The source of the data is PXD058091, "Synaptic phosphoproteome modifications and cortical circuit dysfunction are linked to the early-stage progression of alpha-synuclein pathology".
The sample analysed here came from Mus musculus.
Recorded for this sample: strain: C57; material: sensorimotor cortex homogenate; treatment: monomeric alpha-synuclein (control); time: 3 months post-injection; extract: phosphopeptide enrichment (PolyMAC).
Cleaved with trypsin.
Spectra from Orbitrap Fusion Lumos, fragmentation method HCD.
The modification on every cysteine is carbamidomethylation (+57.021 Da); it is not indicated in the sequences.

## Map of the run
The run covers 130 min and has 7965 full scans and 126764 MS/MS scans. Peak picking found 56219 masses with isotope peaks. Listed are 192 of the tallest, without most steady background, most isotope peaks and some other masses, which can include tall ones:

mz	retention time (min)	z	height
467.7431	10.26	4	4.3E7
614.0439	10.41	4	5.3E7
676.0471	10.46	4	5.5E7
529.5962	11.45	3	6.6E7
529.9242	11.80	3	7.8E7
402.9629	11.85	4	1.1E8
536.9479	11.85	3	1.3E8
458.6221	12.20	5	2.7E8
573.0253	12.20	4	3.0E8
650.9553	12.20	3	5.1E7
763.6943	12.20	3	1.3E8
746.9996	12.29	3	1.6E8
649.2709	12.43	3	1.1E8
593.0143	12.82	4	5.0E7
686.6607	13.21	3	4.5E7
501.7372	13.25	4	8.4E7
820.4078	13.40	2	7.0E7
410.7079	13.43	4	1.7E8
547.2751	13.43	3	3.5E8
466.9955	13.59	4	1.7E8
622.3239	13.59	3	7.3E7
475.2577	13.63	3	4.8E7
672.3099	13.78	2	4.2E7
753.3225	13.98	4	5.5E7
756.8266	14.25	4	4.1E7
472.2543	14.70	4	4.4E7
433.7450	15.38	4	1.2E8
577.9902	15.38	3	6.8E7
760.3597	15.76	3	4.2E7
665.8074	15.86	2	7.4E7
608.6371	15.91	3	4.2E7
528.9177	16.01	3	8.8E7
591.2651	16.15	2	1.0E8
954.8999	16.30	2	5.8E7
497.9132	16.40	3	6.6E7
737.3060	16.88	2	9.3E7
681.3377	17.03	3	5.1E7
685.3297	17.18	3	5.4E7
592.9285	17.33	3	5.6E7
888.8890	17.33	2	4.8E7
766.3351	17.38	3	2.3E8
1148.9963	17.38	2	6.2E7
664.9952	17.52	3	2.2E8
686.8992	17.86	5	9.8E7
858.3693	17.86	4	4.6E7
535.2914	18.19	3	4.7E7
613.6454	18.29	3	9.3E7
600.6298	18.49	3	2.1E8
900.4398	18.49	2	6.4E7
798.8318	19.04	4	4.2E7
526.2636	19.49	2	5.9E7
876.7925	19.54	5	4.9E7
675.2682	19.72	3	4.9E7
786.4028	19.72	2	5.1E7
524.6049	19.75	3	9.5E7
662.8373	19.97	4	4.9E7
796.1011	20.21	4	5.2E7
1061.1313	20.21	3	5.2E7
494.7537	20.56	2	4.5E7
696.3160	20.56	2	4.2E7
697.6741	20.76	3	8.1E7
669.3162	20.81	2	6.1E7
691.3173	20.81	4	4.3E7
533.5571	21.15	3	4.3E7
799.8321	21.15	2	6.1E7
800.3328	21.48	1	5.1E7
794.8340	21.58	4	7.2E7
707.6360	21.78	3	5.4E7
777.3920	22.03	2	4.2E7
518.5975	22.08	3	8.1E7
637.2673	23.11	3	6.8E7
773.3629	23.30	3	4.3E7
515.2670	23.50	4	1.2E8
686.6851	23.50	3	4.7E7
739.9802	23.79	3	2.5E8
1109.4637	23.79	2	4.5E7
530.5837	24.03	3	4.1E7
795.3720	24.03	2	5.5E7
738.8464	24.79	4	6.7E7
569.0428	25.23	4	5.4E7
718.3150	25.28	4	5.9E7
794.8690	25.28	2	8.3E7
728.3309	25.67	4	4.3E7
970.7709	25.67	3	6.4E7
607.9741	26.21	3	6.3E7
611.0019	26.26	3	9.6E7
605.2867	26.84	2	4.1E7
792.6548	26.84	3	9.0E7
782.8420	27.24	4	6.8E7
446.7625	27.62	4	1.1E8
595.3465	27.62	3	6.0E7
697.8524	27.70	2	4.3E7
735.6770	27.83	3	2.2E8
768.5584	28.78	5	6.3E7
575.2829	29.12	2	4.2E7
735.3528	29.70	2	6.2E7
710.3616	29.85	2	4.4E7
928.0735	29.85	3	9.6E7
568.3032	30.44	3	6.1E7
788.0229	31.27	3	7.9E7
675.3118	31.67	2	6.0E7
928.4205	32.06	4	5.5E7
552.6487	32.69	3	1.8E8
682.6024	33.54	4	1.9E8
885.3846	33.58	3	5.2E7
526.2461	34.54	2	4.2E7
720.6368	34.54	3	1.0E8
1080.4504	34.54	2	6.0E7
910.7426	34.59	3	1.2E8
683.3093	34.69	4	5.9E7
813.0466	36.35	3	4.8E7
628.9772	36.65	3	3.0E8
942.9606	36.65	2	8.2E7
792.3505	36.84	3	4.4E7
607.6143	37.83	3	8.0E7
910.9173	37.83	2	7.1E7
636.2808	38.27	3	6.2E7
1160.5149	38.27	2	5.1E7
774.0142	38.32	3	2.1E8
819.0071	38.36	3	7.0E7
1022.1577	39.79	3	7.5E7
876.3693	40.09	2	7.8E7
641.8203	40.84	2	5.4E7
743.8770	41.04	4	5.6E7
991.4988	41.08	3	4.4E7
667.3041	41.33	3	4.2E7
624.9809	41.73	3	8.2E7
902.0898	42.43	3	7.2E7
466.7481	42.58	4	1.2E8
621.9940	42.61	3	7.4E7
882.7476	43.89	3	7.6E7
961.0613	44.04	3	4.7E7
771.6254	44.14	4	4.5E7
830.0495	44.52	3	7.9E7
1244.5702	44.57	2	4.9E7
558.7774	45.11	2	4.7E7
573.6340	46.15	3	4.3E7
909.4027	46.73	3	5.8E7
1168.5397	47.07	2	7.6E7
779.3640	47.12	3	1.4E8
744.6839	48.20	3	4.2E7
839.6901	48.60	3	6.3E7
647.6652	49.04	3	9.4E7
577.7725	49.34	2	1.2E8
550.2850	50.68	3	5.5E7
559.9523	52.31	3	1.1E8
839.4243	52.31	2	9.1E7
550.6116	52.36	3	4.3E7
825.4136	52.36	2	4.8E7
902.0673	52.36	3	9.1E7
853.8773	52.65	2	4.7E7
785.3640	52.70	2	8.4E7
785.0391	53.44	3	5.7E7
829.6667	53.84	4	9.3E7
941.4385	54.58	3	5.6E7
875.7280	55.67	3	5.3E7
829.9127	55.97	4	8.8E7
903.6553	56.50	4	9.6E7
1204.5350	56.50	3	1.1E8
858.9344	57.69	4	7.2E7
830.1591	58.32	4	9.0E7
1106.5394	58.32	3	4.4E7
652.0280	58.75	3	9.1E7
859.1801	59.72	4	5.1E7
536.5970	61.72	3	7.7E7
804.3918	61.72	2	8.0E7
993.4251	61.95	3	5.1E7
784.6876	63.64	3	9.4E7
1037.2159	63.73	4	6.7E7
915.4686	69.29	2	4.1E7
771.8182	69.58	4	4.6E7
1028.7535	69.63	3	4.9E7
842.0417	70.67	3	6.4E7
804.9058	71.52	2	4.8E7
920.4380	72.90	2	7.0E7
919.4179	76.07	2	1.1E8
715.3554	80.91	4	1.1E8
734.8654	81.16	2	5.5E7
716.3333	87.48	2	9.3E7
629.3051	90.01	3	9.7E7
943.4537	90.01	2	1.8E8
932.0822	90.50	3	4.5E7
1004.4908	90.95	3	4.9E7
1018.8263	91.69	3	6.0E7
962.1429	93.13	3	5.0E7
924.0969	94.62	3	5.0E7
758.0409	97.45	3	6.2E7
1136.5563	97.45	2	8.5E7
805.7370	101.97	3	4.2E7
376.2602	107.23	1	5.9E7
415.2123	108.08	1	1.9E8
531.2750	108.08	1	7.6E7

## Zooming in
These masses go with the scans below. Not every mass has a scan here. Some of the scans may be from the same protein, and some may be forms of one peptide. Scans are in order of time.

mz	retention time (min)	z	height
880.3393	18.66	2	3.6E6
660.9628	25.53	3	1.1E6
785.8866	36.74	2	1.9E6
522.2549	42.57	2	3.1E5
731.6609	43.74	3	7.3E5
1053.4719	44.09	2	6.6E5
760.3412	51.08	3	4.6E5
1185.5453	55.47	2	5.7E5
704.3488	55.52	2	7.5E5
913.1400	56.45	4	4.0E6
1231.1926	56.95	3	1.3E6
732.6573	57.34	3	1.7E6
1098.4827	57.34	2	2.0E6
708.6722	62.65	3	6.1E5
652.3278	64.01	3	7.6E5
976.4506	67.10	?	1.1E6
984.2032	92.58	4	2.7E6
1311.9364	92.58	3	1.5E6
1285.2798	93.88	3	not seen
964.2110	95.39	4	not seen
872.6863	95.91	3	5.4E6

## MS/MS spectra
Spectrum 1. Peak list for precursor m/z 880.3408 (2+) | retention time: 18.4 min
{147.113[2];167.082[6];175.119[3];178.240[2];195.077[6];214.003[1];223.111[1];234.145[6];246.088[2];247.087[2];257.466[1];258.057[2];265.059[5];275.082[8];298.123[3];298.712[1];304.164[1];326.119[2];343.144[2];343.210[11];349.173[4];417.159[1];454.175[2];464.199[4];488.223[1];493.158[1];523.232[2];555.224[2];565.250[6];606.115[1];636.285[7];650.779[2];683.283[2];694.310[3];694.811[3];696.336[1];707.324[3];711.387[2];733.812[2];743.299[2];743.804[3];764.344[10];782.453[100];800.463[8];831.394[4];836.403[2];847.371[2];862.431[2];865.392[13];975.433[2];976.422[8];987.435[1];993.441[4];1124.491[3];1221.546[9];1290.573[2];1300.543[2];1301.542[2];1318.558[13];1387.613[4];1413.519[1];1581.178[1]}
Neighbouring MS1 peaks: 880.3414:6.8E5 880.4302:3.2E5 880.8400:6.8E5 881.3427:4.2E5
Fragment ions: y1+ +K 147.11 | y2+ +S 234.15 | y3+ +D 349.17 | y4+ +D 464.20 | y5+ +T 565.25 | y6+ +A 636.29 | y7+ +A 707.32 | y8+ +G 764.34 | y9+ +T 865.39 | y11+ +MQ 1124.49 | y12+ +P 1221.55 | y14++ +PS[Phospho] 743.30 | b2+ +NC 275.08 | y10-H2O+ 975.43 | y10-NH3+ 976.42 | y10-H2O++ 488.22 | y13-H3PO4+ 1290.57 | y14-H3PO4+ 1387.61 | y14-H3PO4++ 694.31 | b2-NH3+ 258.06 | a2+ 247.09 | y14-H3PO4++ 13C 694.81 | y14++ 13C 743.80
Assignment: NCPS[Phospho]PMQTGAATDDSK [firm]

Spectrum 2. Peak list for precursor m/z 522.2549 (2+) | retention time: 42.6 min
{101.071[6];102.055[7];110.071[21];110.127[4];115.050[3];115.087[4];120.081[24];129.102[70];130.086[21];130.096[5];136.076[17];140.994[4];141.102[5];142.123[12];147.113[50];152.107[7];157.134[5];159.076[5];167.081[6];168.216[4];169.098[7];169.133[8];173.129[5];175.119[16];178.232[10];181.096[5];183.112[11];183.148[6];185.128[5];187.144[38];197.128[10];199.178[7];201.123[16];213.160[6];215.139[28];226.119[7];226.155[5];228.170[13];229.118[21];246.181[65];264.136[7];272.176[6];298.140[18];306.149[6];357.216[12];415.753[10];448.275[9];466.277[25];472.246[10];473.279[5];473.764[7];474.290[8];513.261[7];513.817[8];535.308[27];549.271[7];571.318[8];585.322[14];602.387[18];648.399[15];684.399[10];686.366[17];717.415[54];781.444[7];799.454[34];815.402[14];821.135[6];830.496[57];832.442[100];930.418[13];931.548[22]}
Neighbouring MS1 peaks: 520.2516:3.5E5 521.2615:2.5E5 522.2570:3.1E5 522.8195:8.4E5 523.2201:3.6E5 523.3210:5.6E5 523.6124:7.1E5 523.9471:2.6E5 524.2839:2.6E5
Fragment ions: y1+ +K 147.11 | y4+ +SLT 448.28 | y5+ +S 535.31 | y6+ +I 648.40 | y8+ +DS[Phospho] 930.42 | b2+ +ID 229.12 | y1-H2O+ 129.10 | y1-NH3+ 130.09 | y7-H3PO4+ 717.42 | y8-H3PO4+ 832.44 | b3-H3PO4+ 298.14 | a2+ 201.12
Assignment: IDS[Phospho]ISSLTK [firm]

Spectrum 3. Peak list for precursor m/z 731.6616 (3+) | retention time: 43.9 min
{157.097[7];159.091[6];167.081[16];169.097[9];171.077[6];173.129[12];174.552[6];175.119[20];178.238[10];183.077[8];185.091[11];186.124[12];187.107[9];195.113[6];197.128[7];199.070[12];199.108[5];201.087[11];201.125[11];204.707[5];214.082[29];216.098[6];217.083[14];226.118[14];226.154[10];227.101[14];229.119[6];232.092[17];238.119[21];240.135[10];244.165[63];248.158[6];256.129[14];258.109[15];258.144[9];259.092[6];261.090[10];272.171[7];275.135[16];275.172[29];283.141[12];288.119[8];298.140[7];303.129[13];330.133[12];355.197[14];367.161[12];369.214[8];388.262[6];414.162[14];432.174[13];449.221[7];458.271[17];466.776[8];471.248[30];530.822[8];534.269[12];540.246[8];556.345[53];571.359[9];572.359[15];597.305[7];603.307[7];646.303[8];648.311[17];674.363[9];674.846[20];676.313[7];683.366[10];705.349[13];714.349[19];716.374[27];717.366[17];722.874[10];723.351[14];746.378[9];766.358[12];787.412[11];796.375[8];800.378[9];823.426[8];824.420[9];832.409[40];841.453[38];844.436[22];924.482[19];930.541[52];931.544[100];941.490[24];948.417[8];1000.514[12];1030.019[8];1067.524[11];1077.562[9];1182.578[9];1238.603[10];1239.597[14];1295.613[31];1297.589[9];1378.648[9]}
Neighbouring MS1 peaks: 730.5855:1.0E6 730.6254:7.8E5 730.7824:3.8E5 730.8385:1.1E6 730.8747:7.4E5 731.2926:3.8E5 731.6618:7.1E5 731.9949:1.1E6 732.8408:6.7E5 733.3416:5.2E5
Fragment ions: y3+ +GAK 275.17 | y6+ +PAL 556.35 | y7+ +C 716.37 | y8+ +A 787.41 | y9+ +G 844.44 | y10+ +P 941.49 | y10++ 471.25 | b3+ +SSG 232.09 | b4+ +A 303.13 | b5+ +E 432.17 | b9+ 800.38 | y2-NH3+ 201.13 | y3-NH3+ 258.14 | y12-H3PO4+ 1067.52 | y12-H3PO4++ 534.27 | y15-H3PO4+ 1238.60 | y16-H3PO4+ 1295.61 | y16-H3PO4++ 648.31 | y20-H3PO4++ 832.41 | b3-H2O+ 214.08 | b5-H2O+ 414.16 | a4+ 275.14 | SGA internal 216.10 | PGA internal 226.12 | PSA-H2O internal 238.12 | PSA internal 256.13 | GAE internal 258.11 | AEP internal 298.14 | PSAL internal 369.21 | y15-H3PO4+ 13C 1239.60
Assignment: SSGAEPSALGGGGGS[Phospho]PGACPALGAK [firm]

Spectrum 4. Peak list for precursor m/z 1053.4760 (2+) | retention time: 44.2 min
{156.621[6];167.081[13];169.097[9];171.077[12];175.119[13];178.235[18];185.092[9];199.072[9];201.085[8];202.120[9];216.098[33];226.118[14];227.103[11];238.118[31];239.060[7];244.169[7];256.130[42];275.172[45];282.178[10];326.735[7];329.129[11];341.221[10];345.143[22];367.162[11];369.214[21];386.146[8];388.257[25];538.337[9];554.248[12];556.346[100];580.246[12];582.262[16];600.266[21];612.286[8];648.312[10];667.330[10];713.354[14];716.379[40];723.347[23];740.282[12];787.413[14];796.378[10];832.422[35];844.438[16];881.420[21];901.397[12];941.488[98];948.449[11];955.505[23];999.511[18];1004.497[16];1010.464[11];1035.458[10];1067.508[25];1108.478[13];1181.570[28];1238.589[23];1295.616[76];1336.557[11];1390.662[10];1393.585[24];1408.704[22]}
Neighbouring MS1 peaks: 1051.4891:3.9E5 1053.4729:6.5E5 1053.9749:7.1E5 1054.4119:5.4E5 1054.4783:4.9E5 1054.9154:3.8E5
Relative to scan 3, this peptide measures about 87.03 Da lighter. Recurring here: scan 3's y3+, y6+, y7+, y8+, y9+ and y10+. Shifted by that mass: scan 3's b4+ to 216.10 (b3+ here), b5+ to 345.14 (b4+ here), b9+ to 713.35 (b8+ here).
Fragment ions: y3+ +GAK 275.17 | y4+ +L 388.26 | y6+ +PA 556.35 | y7+ +C 716.38 | y8+ +A 787.41 | y9+ +G 844.44 | y10+ +P 941.49 | y11+ +S[Phospho] 1108.48 | y15+ 1336.56 | y16+ +G 1393.59 | y20++ 881.42 | b3+ +SGA 216.10 | b4+ +E 345.14 | b7+ +PSA 600.27 | b8+ +L 713.35 | y14-H3PO4+ 1181.57 | y15-H3PO4+ 1238.59 | y16-H3PO4+ 1295.62 | y16-H3PO4++ 648.31 | y17-H3PO4+ 1408.70 | y20-H3PO4++ 832.42 | b7-H2O+ 582.26 | prec-H3PO4++ 1004.50 | PS-H2O internal 167.08 | PA internal 169.10 | PS internal 185.09 | AE internal 201.09 | PGA internal 226.12 | EP internal 227.10 | PSA-H2O internal 238.12 | PSA internal 256.13 | ACP internal 329.13 | PSAL internal 369.21
Assignment: SGAEPSALGGGGGS[Phospho]PGACPALGAK [firm]

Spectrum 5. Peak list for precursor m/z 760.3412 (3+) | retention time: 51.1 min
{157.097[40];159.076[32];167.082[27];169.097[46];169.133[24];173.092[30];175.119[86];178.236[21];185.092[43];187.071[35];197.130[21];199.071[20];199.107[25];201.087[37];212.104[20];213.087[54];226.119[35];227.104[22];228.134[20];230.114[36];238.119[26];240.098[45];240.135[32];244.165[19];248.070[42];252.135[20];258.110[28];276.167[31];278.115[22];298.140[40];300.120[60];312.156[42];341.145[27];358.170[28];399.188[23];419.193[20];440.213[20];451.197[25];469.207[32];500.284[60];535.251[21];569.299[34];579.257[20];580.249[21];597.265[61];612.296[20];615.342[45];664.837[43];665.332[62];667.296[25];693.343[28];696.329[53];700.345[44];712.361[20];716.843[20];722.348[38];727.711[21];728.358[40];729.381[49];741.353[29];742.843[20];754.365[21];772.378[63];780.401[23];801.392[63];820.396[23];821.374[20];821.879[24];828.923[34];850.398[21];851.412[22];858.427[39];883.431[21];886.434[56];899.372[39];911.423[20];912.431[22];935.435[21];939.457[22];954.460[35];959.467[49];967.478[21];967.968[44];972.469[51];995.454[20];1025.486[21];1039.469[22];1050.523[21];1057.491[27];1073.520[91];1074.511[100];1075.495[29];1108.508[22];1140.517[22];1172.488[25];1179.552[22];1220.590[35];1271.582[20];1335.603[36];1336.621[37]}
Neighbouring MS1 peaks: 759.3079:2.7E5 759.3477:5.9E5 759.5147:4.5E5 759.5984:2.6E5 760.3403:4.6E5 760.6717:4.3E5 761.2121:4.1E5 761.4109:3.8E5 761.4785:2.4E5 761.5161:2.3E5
Fragment ions: y1+ +R 175.12 | y4+ +PVE 500.28 | y7+ +TMS[Phospho] 899.37 | b2+ +[Gln->pyro-Glu]-QQ 240.10 | b3+ +T 341.15 | b4+ +Q 469.21 | b5+ +Q 597.27 | b6+ +V 696.33 | b8+ +QS 911.42 | y5-H3PO4+ 569.30 | y6-H3PO4+ 700.35 | y7-H3PO4+ 801.39 | y9-H3PO4+ 959.47 | y19-H2O++ 1075.50 | b4-H2O+ 451.20 | b5-H2O+ 579.26 | a2+ 212.10 | a8+ 883.43 | PVD internal 312.16 | QTQ internal 358.17 | SPVD internal 399.19 | b8+ 13C 912.43
Assignment: [Gln->pyro-Glu]-QQTQQVQSPVDSATMS[Phospho]PVER [firm]

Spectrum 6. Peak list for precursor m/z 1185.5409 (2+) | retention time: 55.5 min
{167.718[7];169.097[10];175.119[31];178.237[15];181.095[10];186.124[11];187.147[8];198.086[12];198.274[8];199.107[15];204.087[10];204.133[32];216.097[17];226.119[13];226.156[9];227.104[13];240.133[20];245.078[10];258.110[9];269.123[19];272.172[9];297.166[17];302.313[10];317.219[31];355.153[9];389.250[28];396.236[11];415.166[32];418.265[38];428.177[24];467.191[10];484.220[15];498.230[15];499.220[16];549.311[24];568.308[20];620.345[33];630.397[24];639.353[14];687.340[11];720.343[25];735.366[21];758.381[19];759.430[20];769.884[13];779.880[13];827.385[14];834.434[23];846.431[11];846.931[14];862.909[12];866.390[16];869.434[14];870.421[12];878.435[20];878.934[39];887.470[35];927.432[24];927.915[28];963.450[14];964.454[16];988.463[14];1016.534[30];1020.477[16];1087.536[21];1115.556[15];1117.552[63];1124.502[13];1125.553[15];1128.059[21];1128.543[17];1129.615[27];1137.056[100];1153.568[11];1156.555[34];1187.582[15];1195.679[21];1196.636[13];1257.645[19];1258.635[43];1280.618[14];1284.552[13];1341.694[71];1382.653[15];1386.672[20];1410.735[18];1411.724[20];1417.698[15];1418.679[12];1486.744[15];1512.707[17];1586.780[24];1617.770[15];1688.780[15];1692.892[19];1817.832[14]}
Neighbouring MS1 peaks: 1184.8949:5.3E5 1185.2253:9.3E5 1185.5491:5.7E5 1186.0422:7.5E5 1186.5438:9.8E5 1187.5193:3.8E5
Fragment ions: y1+ +R 175.12 | y3+ +TI 389.25 | y5+ +QL 630.40 | y6+ +E 759.43 | y8+ +EQ 1016.53 | y9+ +L 1129.62 | y11+ +PD 1341.69 | y15++ 927.43 | y12-H3PO4+ 1410.74 | y15-H3PO4++ 878.44 | b5-H2O+ 428.18 | b6-H2O+ 499.22 | y15-H3PO4++ 13C 878.93
Assignment: ETTGGAPTM[Oxidation]S[Phospho]PDLEQEQLTIR [good]

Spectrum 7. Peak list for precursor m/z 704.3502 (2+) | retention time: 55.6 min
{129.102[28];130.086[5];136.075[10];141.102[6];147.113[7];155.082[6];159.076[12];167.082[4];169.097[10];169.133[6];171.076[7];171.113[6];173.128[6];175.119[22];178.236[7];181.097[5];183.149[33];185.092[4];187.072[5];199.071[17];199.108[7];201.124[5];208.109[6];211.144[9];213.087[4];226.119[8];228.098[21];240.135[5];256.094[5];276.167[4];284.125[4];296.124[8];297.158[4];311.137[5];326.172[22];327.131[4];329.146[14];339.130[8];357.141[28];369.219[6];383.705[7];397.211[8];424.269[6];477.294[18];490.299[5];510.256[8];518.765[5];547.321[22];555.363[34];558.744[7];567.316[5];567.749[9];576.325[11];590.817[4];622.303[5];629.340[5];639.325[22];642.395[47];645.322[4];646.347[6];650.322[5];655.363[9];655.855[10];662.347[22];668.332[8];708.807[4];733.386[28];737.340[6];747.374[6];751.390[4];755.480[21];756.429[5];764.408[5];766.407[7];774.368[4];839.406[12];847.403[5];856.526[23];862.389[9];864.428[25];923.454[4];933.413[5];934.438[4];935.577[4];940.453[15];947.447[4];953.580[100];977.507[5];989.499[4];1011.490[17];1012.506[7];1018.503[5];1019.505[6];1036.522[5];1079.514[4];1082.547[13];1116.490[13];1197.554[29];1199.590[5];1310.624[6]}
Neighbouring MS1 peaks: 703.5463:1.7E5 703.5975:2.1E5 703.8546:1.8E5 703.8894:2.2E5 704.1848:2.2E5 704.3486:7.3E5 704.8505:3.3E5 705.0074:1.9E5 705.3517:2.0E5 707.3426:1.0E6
Fragment ions: y1+ +R 175.12 | y5+ 555.36 | y6+ +S 642.40 | y7+ +L 755.48 | y8+ +T 856.53 | y9+ +P 953.58 | y9++ 477.29 | b2+ +TG 159.08 | y9-H2O+ 935.58 | y11-H3PO4++ 576.33 | b3-H3PO4+ 228.10 | b4-H3PO4+ 357.14 | b7-H3PO4+ 668.33 | b10-H3PO4+ 923.45 | b11-H2O+ 1116.49 | prec-H3PO4++ 655.36 | PTLSPA internal 567.32
Assignment: TGS[Phospho]EPTLSPALVR [firm]

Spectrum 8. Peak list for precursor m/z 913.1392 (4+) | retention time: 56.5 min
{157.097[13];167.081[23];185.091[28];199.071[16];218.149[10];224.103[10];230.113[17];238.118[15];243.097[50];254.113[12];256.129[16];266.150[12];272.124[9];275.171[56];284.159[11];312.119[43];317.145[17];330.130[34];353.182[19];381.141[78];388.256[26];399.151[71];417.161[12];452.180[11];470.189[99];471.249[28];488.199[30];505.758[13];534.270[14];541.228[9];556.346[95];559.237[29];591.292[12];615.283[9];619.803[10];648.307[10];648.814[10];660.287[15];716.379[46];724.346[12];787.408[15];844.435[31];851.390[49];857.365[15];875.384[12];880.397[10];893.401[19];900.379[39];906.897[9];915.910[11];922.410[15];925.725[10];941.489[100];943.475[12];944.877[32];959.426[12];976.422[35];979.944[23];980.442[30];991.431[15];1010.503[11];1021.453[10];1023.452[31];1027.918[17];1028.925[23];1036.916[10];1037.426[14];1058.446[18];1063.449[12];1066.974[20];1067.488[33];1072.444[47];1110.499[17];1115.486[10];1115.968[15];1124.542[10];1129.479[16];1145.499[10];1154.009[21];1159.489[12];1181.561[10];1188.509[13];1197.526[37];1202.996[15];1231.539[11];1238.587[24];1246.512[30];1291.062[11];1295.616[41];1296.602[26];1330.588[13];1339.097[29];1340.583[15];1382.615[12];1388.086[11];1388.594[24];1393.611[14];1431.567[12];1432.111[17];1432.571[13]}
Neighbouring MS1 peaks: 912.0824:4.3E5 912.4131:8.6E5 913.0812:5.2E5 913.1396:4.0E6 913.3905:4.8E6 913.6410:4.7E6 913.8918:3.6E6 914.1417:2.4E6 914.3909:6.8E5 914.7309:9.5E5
Relative to scan 3, this peptide measures about 1456.56 Da heavier. Shared peaks include scan 3's y3+, y6+, y7+, y8+, y9+, y10+ and y10++.
Fragment ions: y2+ +AK 218.15 | y3+ +G 275.17 | y4+ +L 388.26 | y6+ +PA 556.35 | y7+ +C 716.38 | y8+ +A 787.41 | y9+ +G 844.44 | y10+ +P 941.49 | y10++ 471.25 | y16+ 1393.61 | y11-H3PO4+ 1010.50 | y11-H3PO4++ 505.76 | y12-H3PO4++ 534.27 | y13-H3PO4+ 1124.54 | y14-H3PO4+ 1181.56 | y14-H3PO4++ 591.29 | y15-H3PO4+ 1238.59 | y15-H3PO4++ 619.80 | y15-NH3++ 660.29 | y16-H3PO4+ 1295.62 | y16-H3PO4++ 648.31 | SAA internal 230.11 | PSA-H2O internal 238.12 | PSA internal 256.13 | PSV-H2O internal 266.15 | PSV internal 284.16 | SSAA internal 317.15 | y16-H3PO4++ 13C 648.81
Assignment: AESSAATQS[Phospho]PSVSSSSSGAEPSALGGGGGS[Phospho]PGACPALGAK [tentative]; or AESS[Phospho]AATQSPSVSSSSSGAEPSALGGGGGS[Phospho]PGACPALGAK [speculative]; or AESSAAT[Phospho]QSPSVSSSSSGAEPSALGGGGGS[Phospho]PGACPALGAK [speculative]; or AES[Phospho]SAATQSPSVSSSSSGAEPSALGGGGGS[Phospho]PGACPALGAK [speculative]

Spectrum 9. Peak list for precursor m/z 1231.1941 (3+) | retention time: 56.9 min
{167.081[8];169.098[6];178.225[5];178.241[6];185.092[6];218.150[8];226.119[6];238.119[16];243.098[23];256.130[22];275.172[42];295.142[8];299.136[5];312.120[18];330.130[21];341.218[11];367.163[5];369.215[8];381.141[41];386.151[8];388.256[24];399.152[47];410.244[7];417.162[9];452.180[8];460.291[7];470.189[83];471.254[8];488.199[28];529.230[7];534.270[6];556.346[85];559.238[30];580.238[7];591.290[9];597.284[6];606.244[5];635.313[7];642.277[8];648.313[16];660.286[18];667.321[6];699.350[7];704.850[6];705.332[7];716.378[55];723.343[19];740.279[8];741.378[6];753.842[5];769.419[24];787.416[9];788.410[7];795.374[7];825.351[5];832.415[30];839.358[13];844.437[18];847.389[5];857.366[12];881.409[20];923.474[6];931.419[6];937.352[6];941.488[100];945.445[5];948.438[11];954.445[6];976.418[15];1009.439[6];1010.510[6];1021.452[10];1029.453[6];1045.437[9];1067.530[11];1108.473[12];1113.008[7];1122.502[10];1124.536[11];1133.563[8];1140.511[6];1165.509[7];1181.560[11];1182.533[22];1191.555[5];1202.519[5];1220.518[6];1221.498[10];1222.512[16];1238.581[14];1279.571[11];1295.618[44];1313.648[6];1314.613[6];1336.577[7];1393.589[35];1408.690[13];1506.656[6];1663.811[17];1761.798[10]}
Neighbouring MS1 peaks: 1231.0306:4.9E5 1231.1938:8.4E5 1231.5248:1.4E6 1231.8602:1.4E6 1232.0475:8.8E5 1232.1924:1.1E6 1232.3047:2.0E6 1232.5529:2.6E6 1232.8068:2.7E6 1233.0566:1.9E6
Compared with scan 3, this peptide measures about 1498.60 Da heavier. The peaks in common include scan 3's y3+, y6+, y7+, y8+, y9+, y10+ and y10++.
Fragment ions: y2+ +AK 218.15 | y3+ +G 275.17 | y4+ +L 388.26 | y6+ +PA 556.35 | y7+ +C 716.38 | y8+ +A 787.42 | y9+ +G 844.44 | y10+ +P 941.49 | y10++ 471.25 | y11+ +S[Phospho] 1108.47 | y12+ +G 1165.51 | y15+ +GGG 1336.58 | y16+ +G 1393.59 | y17++ +L 753.84 | y20+ +PSA 1761.80 | y20++ 881.41 | y26++ 1140.51 | b2+ +[Acetyl]-AE 243.10 | b3+ +S 330.13 | b4+ +S 417.16 | b5+ +A 488.20 | b6+ +A 559.24 | b7+ +T 660.29 | y7-NH3+ 699.35 | y11-H3PO4+ 1010.51 | y12-H3PO4+ 1067.53 | y12-H3PO4++ 534.27 | y14-H3PO4+ 1181.56 | y14-H3PO4++ 591.29 | y15-H3PO4+ 1238.58 | y16-H3PO4+ 1295.62 | y16-H3PO4++ 648.31 | y17-H3PO4+ 1408.69 | y17-H3PO4++ 704.85 | y20-H3PO4+ 1663.81 | y20-H3PO4++ 832.42 | b3-H2O+ 312.12 | b4-H2O+ 399.15 | b5-H2O+ 470.19 | b7-H2O+ 642.28 | b9-H3PO4+ 857.37 | PS-H2O internal 167.08 | PA internal 169.10 | PS internal 185.09 | PGA internal 226.12 | PSA-H2O internal 238.12 | PSA internal 256.13 | PSAL internal 369.22 | PGAC internal 386.15
Assignment: [Acetyl]-AESSAATQS[Phospho]PSVSSSSSGAEPSALGGGGGS[Phospho]PGACPALGAK [fair]; or [Acetyl]-AESSAATQSPS[Phospho]VSSSSSGAEPSALGGGGGS[Phospho]PGACPALGAK [speculative]

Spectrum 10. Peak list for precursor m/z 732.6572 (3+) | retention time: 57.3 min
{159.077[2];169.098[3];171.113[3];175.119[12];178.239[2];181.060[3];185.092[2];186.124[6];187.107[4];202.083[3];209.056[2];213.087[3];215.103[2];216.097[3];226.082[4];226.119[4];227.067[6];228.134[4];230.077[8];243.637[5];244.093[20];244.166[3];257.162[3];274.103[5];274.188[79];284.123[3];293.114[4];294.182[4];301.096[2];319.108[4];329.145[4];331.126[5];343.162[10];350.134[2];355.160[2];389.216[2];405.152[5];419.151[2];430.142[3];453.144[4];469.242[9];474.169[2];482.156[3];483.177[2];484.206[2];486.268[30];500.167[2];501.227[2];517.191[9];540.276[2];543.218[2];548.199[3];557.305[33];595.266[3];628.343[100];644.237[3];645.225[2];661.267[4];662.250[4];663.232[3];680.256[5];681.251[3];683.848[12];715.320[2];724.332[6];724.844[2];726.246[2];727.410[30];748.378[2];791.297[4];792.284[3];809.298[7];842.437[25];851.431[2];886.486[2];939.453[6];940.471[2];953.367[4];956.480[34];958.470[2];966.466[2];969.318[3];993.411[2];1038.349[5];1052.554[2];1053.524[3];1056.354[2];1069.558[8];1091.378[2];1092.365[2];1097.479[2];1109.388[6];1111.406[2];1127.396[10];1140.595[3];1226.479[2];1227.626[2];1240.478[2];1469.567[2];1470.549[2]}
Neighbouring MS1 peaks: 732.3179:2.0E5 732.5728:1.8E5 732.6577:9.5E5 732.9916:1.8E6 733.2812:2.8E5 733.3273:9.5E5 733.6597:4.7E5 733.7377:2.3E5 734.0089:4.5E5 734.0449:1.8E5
Fragment ions: y1+ +R 175.12 | y2+ +V 274.19 | y3+ +D 389.22 | y4+ +P 486.27 | y4++ 243.64 | y5+ +A 557.31 | y6+ +A 628.34 | y7+ +V 727.41 | y8+ +D 842.44 | y9+ +N 956.48 | y10+ +L 1069.56 | y11+ +A 1140.60 | y12+ +S 1227.63 | b2+ +DQ 244.09 | b3+ +S 331.13 | b5+ +GE 517.19 | b6+ +Y 680.26 | b7+ +E 809.30 | b8+ +C 969.32 | b9+ +S 1056.35 | b10+ +A 1127.40 | b11+ +L 1240.48 | b13+ +ND 1469.57 | y2-NH3+ 257.16 | y4-NH3+ 469.24 | y5-NH3+ 540.28 | y9-NH3+ 939.45 | b2-H2O+ 226.08 | b2-NH3+ 227.07 | b5-NH3+ 500.17 | b6-H2O+ 662.25 | b6-NH3+ 663.23 | b9-H2O+ 1038.35 | b10-H2O+ 1109.39 | a2+ 216.10 | SA internal 159.08 | AP internal 169.10 | VA internal 171.11 | PD-CO internal 185.09 | DV-CO internal 187.11 | ND-CO internal 202.08 | PD internal 213.09 | DV internal 215.10 | LN internal 228.13 | ND internal 230.08 | SGE internal 274.10 | APD internal 284.12 | EY internal 293.11 | CSA-H2O internal 301.10 | CSA internal 319.11 | NDV internal 329.15 | LND internal 343.16 | GEY internal 350.13 | AAPD internal 355.16 | YEC internal 453.14
Assignment: DQSGEYECSALNDVAAPDVR [firm]

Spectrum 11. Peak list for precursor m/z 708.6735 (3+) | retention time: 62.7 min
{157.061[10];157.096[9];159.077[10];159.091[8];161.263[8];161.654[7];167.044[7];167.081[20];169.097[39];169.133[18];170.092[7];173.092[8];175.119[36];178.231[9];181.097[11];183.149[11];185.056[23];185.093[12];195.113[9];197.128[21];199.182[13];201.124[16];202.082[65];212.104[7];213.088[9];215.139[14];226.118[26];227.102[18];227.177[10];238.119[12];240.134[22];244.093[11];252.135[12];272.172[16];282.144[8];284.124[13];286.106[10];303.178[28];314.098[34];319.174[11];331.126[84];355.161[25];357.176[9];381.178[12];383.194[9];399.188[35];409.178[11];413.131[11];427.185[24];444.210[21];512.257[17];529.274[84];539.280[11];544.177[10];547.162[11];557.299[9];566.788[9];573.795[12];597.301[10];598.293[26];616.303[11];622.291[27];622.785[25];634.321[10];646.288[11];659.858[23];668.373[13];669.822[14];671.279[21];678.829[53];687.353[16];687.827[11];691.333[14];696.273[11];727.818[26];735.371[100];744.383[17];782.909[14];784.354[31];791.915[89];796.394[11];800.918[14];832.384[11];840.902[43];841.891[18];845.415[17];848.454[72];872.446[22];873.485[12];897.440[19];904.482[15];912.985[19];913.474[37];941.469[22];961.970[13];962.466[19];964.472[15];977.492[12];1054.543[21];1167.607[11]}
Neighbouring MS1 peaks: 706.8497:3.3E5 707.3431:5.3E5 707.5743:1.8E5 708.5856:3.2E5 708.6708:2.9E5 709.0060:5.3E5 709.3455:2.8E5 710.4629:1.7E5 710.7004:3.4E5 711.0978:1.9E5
Fragment ions: y1+ +R 175.12 | y2+ +Q 303.18 | y4+ +PE 529.27 | y5+ +S[Phospho] 696.27 | y11++ 671.28 | y12++ +L 727.82 | y13++ +L 784.35 | y14++ +L 840.90 | y15++ +L 897.44 | y16++ +E 961.97 | b2+ +SN 202.08 | b3+ +E 331.13 | b4+ +L 444.21 | b5+ +L 557.30 | y5-H3PO4+ 598.29 | y11-H3PO4++ 622.29 | y12-H3PO4++ 678.83 | y13-H3PO4++ 735.37 | y14-H3PO4++ 791.92 | y14-NH3++ 832.38 | y15-H3PO4++ 848.45 | y16-H3PO4++ 912.99 | b2-NH3+ 185.06 | b3-NH3+ 314.10 | b4-NH3+ 427.19 | b5-H2O+ 539.28 | LT-H2O internal 197.13 | LL-CO internal 199.18 | LT internal 215.14 | PE internal 227.10 | LL internal 227.18 | NE internal 244.09 | PEQ internal 355.16 | NEL internal 357.18 | y16++ 13C 962.47
Assignment: SNELLLLTSREGDS[Phospho]PEQR [firm]

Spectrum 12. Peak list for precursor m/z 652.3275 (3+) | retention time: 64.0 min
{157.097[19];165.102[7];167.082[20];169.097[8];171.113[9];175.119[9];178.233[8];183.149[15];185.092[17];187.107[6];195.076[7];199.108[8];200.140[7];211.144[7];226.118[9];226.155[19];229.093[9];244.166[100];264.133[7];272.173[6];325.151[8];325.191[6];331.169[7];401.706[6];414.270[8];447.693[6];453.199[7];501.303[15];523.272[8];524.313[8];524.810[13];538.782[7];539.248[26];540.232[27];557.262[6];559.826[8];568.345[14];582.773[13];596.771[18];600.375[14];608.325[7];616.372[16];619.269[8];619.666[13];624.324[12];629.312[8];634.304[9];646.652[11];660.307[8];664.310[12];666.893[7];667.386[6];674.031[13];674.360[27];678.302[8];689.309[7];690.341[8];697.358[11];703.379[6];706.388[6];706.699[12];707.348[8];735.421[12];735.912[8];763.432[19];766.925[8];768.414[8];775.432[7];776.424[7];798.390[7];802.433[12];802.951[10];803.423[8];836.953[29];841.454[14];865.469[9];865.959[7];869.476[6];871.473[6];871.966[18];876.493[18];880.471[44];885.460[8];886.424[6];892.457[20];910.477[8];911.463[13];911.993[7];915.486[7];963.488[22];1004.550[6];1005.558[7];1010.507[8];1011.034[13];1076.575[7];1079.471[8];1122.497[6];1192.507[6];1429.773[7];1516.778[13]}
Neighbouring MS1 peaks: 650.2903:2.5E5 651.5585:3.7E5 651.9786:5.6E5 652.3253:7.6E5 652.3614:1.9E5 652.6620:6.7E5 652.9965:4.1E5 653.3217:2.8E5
Fragment ions: y2+ +PK 244.17 | y4+ +GL 414.27 | y5+ +S 501.30 | y6+ +V 600.38 | y7+ +Y 763.43 | y14++ 766.93 | b2+ +PS 185.09 | b8++ 447.69 | b10++ +AN 540.23 | b11++ +L 596.77 | b12++ +Y 678.30 | y2-H2O+ 226.16 | y16-H3PO4++ 836.95 | y17-H3PO4++ 880.47 | b2-H2O+ 167.08 | b4-H3PO4+ 325.15 | b12-H3PO4++ 629.31 | a2+ 157.10 | prec-H3PO4+++ 619.67 | prec-NH3+++ 646.65
Assignment: PSS[Phospho]ASIRDANLYVSGLPK [good]

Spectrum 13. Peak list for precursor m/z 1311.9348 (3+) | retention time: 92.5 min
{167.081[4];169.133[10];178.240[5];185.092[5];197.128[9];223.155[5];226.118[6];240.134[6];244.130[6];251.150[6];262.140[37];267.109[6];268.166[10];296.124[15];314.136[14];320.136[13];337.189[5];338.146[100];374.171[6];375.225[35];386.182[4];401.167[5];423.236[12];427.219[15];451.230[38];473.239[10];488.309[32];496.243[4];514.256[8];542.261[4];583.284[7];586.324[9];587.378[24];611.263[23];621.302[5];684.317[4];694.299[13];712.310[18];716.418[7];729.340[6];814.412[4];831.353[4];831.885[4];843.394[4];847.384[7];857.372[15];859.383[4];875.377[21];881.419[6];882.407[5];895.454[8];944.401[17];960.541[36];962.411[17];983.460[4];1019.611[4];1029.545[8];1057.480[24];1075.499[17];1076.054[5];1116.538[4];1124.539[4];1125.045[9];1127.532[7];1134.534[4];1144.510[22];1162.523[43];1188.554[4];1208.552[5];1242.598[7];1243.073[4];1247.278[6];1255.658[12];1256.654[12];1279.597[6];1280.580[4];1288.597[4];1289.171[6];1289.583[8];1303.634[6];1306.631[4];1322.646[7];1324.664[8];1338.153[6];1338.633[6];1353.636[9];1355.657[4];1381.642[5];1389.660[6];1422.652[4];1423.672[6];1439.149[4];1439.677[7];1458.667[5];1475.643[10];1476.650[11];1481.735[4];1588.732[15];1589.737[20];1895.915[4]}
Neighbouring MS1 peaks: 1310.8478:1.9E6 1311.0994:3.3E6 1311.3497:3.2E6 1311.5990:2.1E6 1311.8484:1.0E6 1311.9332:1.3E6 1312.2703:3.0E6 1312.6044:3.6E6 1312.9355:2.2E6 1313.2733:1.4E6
Fragment ions: y2+ +DK 262.14 | y3+ +I 375.23 | y4+ +I 488.31 | y5+ +V 587.38 | y6+ +E 716.42 | y8+ +PF 960.54 | y9+ +S[Phospho] 1127.53 | y11+ +PE 1353.64 | b3+ +AEH 338.15 | b4+ +I 451.23 | b4++ 226.12 | b5+ +C 611.26 | b6+ +T 712.31 | b7+ +Y 875.38 | b8+ +S 962.41 | b9+ +L 1075.50 | b10+ +S 1162.52 | b13+ +PSE 1475.64 | b14+ +L 1588.73 | b15++ +P 843.39 | y2-H2O+ 244.13 | y11-H3PO4+ 1255.66 | y12-H3PO4+ 1422.65 | y20-H3PO4++ 1124.54 | b3-H2O+ 320.14 | b6-H2O+ 694.30 | b8-H2O+ 944.40 | b9-H2O+ 1057.48 | b10-H2O+ 1144.51 | a4+ 423.24 | a6+ 684.32 | a10+ 1134.53 | SP-H2O internal 167.08 | PV-CO internal 169.13 | SP internal 185.09 | PV internal 197.13 | HI-CO internal 223.16 | HI internal 251.15 | EH internal 267.11 | PVA internal 268.17 | PSE-H2O internal 296.12 | PSE internal 314.14 | PFE internal 374.17 | SPSE internal 401.17 | PSEL internal 427.22 | PFEV internal 473.24 | PFEVI internal 586.32 | y20-H3PO4++ 13C 1125.05 | y11-H3PO4+ 13C 1256.65 | b13+ 13C 1476.65 | b14+ 13C 1589.74
Assignment: AEHICTYSLSPSELPVASVEKDS[Phospho]PES[Phospho]PFEVIIDK [good]; or AEHICTYSLSPSELPVAS[Phospho]VEKDSPES[Phospho]PFEVIIDK [speculative]

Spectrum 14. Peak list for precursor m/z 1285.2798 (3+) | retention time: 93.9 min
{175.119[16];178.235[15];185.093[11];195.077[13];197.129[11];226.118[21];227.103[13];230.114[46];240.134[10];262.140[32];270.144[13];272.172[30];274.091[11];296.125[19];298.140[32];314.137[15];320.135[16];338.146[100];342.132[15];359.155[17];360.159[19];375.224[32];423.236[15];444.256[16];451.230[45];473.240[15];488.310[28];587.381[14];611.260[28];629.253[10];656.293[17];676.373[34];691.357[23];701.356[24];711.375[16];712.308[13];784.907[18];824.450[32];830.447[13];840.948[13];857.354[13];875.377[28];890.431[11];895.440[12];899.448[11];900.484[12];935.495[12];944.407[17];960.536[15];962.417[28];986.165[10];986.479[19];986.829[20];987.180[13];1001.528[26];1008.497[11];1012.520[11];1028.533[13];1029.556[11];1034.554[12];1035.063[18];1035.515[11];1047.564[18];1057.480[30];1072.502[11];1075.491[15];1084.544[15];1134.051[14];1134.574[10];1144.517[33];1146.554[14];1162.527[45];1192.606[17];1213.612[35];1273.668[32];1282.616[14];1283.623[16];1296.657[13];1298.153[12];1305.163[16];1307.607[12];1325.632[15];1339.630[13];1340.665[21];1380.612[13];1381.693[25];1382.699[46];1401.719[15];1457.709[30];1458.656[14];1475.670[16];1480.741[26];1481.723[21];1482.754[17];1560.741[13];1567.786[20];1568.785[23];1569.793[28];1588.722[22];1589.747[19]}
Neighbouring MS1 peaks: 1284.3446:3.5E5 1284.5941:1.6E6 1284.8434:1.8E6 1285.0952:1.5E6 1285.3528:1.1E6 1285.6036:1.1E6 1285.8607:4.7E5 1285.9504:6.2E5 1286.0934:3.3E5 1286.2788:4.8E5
Compared with scan 13, this peptide measures about 79.97 Da lighter. Shared peaks include that scan's b10+, b13+, b14+, y2+, y3+, y4+, y5+ and y8+. Shifted by that mass: scan 13's y9+ to 1047.56, y11+ to 1273.67.
Fragment ions: y2+ +DK 262.14 | y3+ +I 375.22 | y4+ +I 488.31 | y5+ +V 587.38 | y8+ +PFE 960.54 | y9+ +S 1047.56 | y11+ +PE 1273.67 | y23++ 1298.15 | b3+ +AEH 338.15 | b4+ +I 451.23 | b4++ 226.12 | b5+ +C 611.26 | b6+ +T 712.31 | b7+ +Y 875.38 | b8+ +S 962.42 | b9+ +L 1075.49 | b10+ +S 1162.53 | b13+ +PSE 1475.67 | b14+ +L 1588.72 | b24++ 1339.63 | y7-H2O++ 423.24 | y9-H2O+ 1029.56 | y13-H3PO4+ 1457.71 | y20-H3PO4++ 1084.54 | y27-NH3++ 1481.72 | b3-H2O+ 320.14 | b7-H2O+ 857.35 | b8-H2O+ 944.41 | b9-H2O+ 1057.48 | b10-H2O+ 1144.52 | a14+ 1560.74 | PSE-H2O internal 296.13 | PSE internal 314.14 | PFEV internal 473.24
Assignment: AEHICTYSLSPSELPVASVEKDS[Phospho]PESPFEVIIDK [good]

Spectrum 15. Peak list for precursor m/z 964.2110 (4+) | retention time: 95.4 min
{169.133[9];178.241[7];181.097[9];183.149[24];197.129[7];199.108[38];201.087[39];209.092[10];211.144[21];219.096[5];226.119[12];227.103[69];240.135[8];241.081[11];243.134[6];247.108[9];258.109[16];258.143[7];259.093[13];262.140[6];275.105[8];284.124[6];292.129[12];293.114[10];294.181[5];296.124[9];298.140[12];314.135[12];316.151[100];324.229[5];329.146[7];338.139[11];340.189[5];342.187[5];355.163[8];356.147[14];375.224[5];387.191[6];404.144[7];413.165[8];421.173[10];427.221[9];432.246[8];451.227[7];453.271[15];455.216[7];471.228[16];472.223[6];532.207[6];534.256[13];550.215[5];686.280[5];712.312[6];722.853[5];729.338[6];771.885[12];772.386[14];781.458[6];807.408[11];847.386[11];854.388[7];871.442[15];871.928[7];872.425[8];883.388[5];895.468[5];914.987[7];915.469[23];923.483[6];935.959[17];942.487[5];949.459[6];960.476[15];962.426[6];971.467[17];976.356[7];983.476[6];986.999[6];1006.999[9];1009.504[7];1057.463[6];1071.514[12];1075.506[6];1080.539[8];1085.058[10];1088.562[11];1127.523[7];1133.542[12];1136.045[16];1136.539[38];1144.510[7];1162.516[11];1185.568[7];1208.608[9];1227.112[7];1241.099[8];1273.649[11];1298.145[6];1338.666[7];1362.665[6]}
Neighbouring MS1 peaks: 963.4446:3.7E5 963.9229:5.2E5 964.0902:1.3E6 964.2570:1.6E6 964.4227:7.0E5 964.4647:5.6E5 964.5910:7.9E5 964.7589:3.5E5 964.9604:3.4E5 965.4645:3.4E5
Fragment ions: y2+ +DK 262.14 | y3+ +I 375.22 | y7++ 432.25 | y11+ 1273.65 | y20++ 1133.54 | y23++ +SEL 1298.15 | b2+ +AE 201.09 | b3+ +H 338.14 | b4+ +I 451.23 | b4++ 226.12 | b6+ +CT 712.31 | b9+ +YSL 1075.51 | b10+ +S 1162.52 | b9-H2O+ 1057.46 | b10-H2O+ 1144.51
Assignment: AEHICTYSLSPSELPVASVEKDS[Phospho]PESPFEVIIDK [speculative]; or AEHICTYSLSPSELPVASVEKDSPES[Phospho]PFEVIIDK [speculative]; or AEHICTYSLSPSELPVAS[Phospho]VEKDSPESPFEVIIDK [speculative]; or AEHICTYSLS[Phospho]PSELPVASVEKDSPESPFEVIIDK [speculative]

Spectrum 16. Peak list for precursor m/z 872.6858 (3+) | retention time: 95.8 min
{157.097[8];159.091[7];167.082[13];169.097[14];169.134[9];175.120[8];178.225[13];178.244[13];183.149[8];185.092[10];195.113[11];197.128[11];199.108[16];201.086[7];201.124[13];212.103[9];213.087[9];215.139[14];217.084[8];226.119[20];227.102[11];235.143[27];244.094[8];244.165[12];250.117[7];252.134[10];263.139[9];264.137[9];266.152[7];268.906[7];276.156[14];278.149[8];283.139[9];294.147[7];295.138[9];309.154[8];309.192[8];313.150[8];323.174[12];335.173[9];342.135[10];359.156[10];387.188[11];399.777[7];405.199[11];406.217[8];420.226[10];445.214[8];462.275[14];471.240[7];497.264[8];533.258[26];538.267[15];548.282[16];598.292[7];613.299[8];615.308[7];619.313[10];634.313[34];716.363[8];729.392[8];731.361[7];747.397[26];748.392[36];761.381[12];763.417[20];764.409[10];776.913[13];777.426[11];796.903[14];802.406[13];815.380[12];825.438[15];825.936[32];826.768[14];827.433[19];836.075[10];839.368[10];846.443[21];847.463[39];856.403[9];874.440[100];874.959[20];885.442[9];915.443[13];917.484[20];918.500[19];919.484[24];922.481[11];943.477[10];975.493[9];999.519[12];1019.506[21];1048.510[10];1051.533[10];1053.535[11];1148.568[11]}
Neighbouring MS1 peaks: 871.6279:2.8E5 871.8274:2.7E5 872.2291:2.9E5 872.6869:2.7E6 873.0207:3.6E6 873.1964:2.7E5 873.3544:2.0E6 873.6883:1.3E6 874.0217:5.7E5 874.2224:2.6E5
Fragment ions: y2+ +EK 276.16 | y3+ +E 405.20 | y5+ +GA 533.26 | y6+ +T 634.31 | y7+ +L 747.40 | y8+ +V 846.44 | y9+ +A 917.48 | b2+ +YV 263.14 | y3-H2O+ 387.19 | y7-H2O+ 729.39 | a2+ 235.14
Assignment: YVEDTDGS[Phospho]S[Phospho]PEDLMAVLTGAEEK [tentative]; or YVEDT[Phospho]DGSS[Phospho]PEDLMAVLTGAEEK [speculative]; or YVEDT[Phospho]DGS[Phospho]SPEDLMAVLTGAEEK [speculative]

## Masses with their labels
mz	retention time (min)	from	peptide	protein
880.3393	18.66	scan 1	NCPS[Phospho]PMQTGAATDDSK	Elavl4
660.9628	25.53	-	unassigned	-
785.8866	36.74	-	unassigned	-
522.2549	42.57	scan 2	IDS[Phospho]ISSLTK	Rtn3
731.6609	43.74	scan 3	SSGAEPSALGGGGGS[Phospho]PGACPALGAK	Rtn3
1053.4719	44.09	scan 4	SGAEPSALGGGGGS[Phospho]PGACPALGAK	Rtn3
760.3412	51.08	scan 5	[Gln->pyro-Glu]-QQTQQVQSPVDSATMS[Phospho]PVER	Rasal2
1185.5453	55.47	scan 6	ETTGGAPTM[Oxidation]S[Phospho]PDLEQEQLTIR	Rtn3
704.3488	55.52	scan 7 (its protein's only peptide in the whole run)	TGS[Phospho]EPTLSPALVR	Bcar3 (rests on one peptide)
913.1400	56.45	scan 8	AESSAATQS[Phospho]PSVSSSSSGAEPSALGGGGGS[Phospho]PGACPALGAK (uncertain)	Rtn3, if the peptide is right
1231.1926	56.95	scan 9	[Acetyl]-AESSAATQS[Phospho]PSVSSSSSGAEPSALGGGGGS[Phospho]PGACPALGAK (site uncertain)	Rtn3
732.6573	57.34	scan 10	DQSGEYECSALNDVAAPDVR	Opcml
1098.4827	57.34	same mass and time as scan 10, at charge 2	DQSGEYECSALNDVAAPDVR	Opcml
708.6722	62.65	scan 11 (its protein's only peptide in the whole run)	SNELLLLTSREGDS[Phospho]PEQR	Mitochondrial protein C2orf69 homolog (Q9D9H8) (rests on one peptide)
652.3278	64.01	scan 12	PSS[Phospho]ASIRDANLYVSGLPK	Elavl4 (or a close relative)
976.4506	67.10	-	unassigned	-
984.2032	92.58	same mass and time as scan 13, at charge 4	AEHICTYSLSPSELPVASVEKDS[Phospho]PES[Phospho]PFEVIIDK (site uncertain)	Rtn3
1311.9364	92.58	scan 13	AEHICTYSLSPSELPVASVEKDS[Phospho]PES[Phospho]PFEVIIDK (site uncertain)	Rtn3
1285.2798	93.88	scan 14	AEHICTYSLSPSELPVASVEKDS[Phospho]PESPFEVIIDK	Rtn3
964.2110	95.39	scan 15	AEHICTYSLSPSELPVASVEKDS[Phospho]PESPFEVIIDK (only a guess)	Rtn3, if the peptide is right
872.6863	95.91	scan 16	YVEDTDGS[Phospho]S[Phospho]PEDLMAVLTGAEEK (site uncertain)	Rtn3

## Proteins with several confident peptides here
- Scans 1 and 12: 2 peptides of ELAV-like protein 4 (Elavl4, Q61701). These scans cover residues 35-50 and 129-146 of its 385 residues. 1 of the peptides could also come from a close relative.
- Scans 2, 3, 4, 6, 9, 13, 14 and 16: 7 peptides of Reticulon-3 (Rtn3, Q9ES97). These scans cover residues 2-41, 208-241, 589-611, 664-684 and 750-758 of its 964 residues. Scans 8 and 15 may belong here too.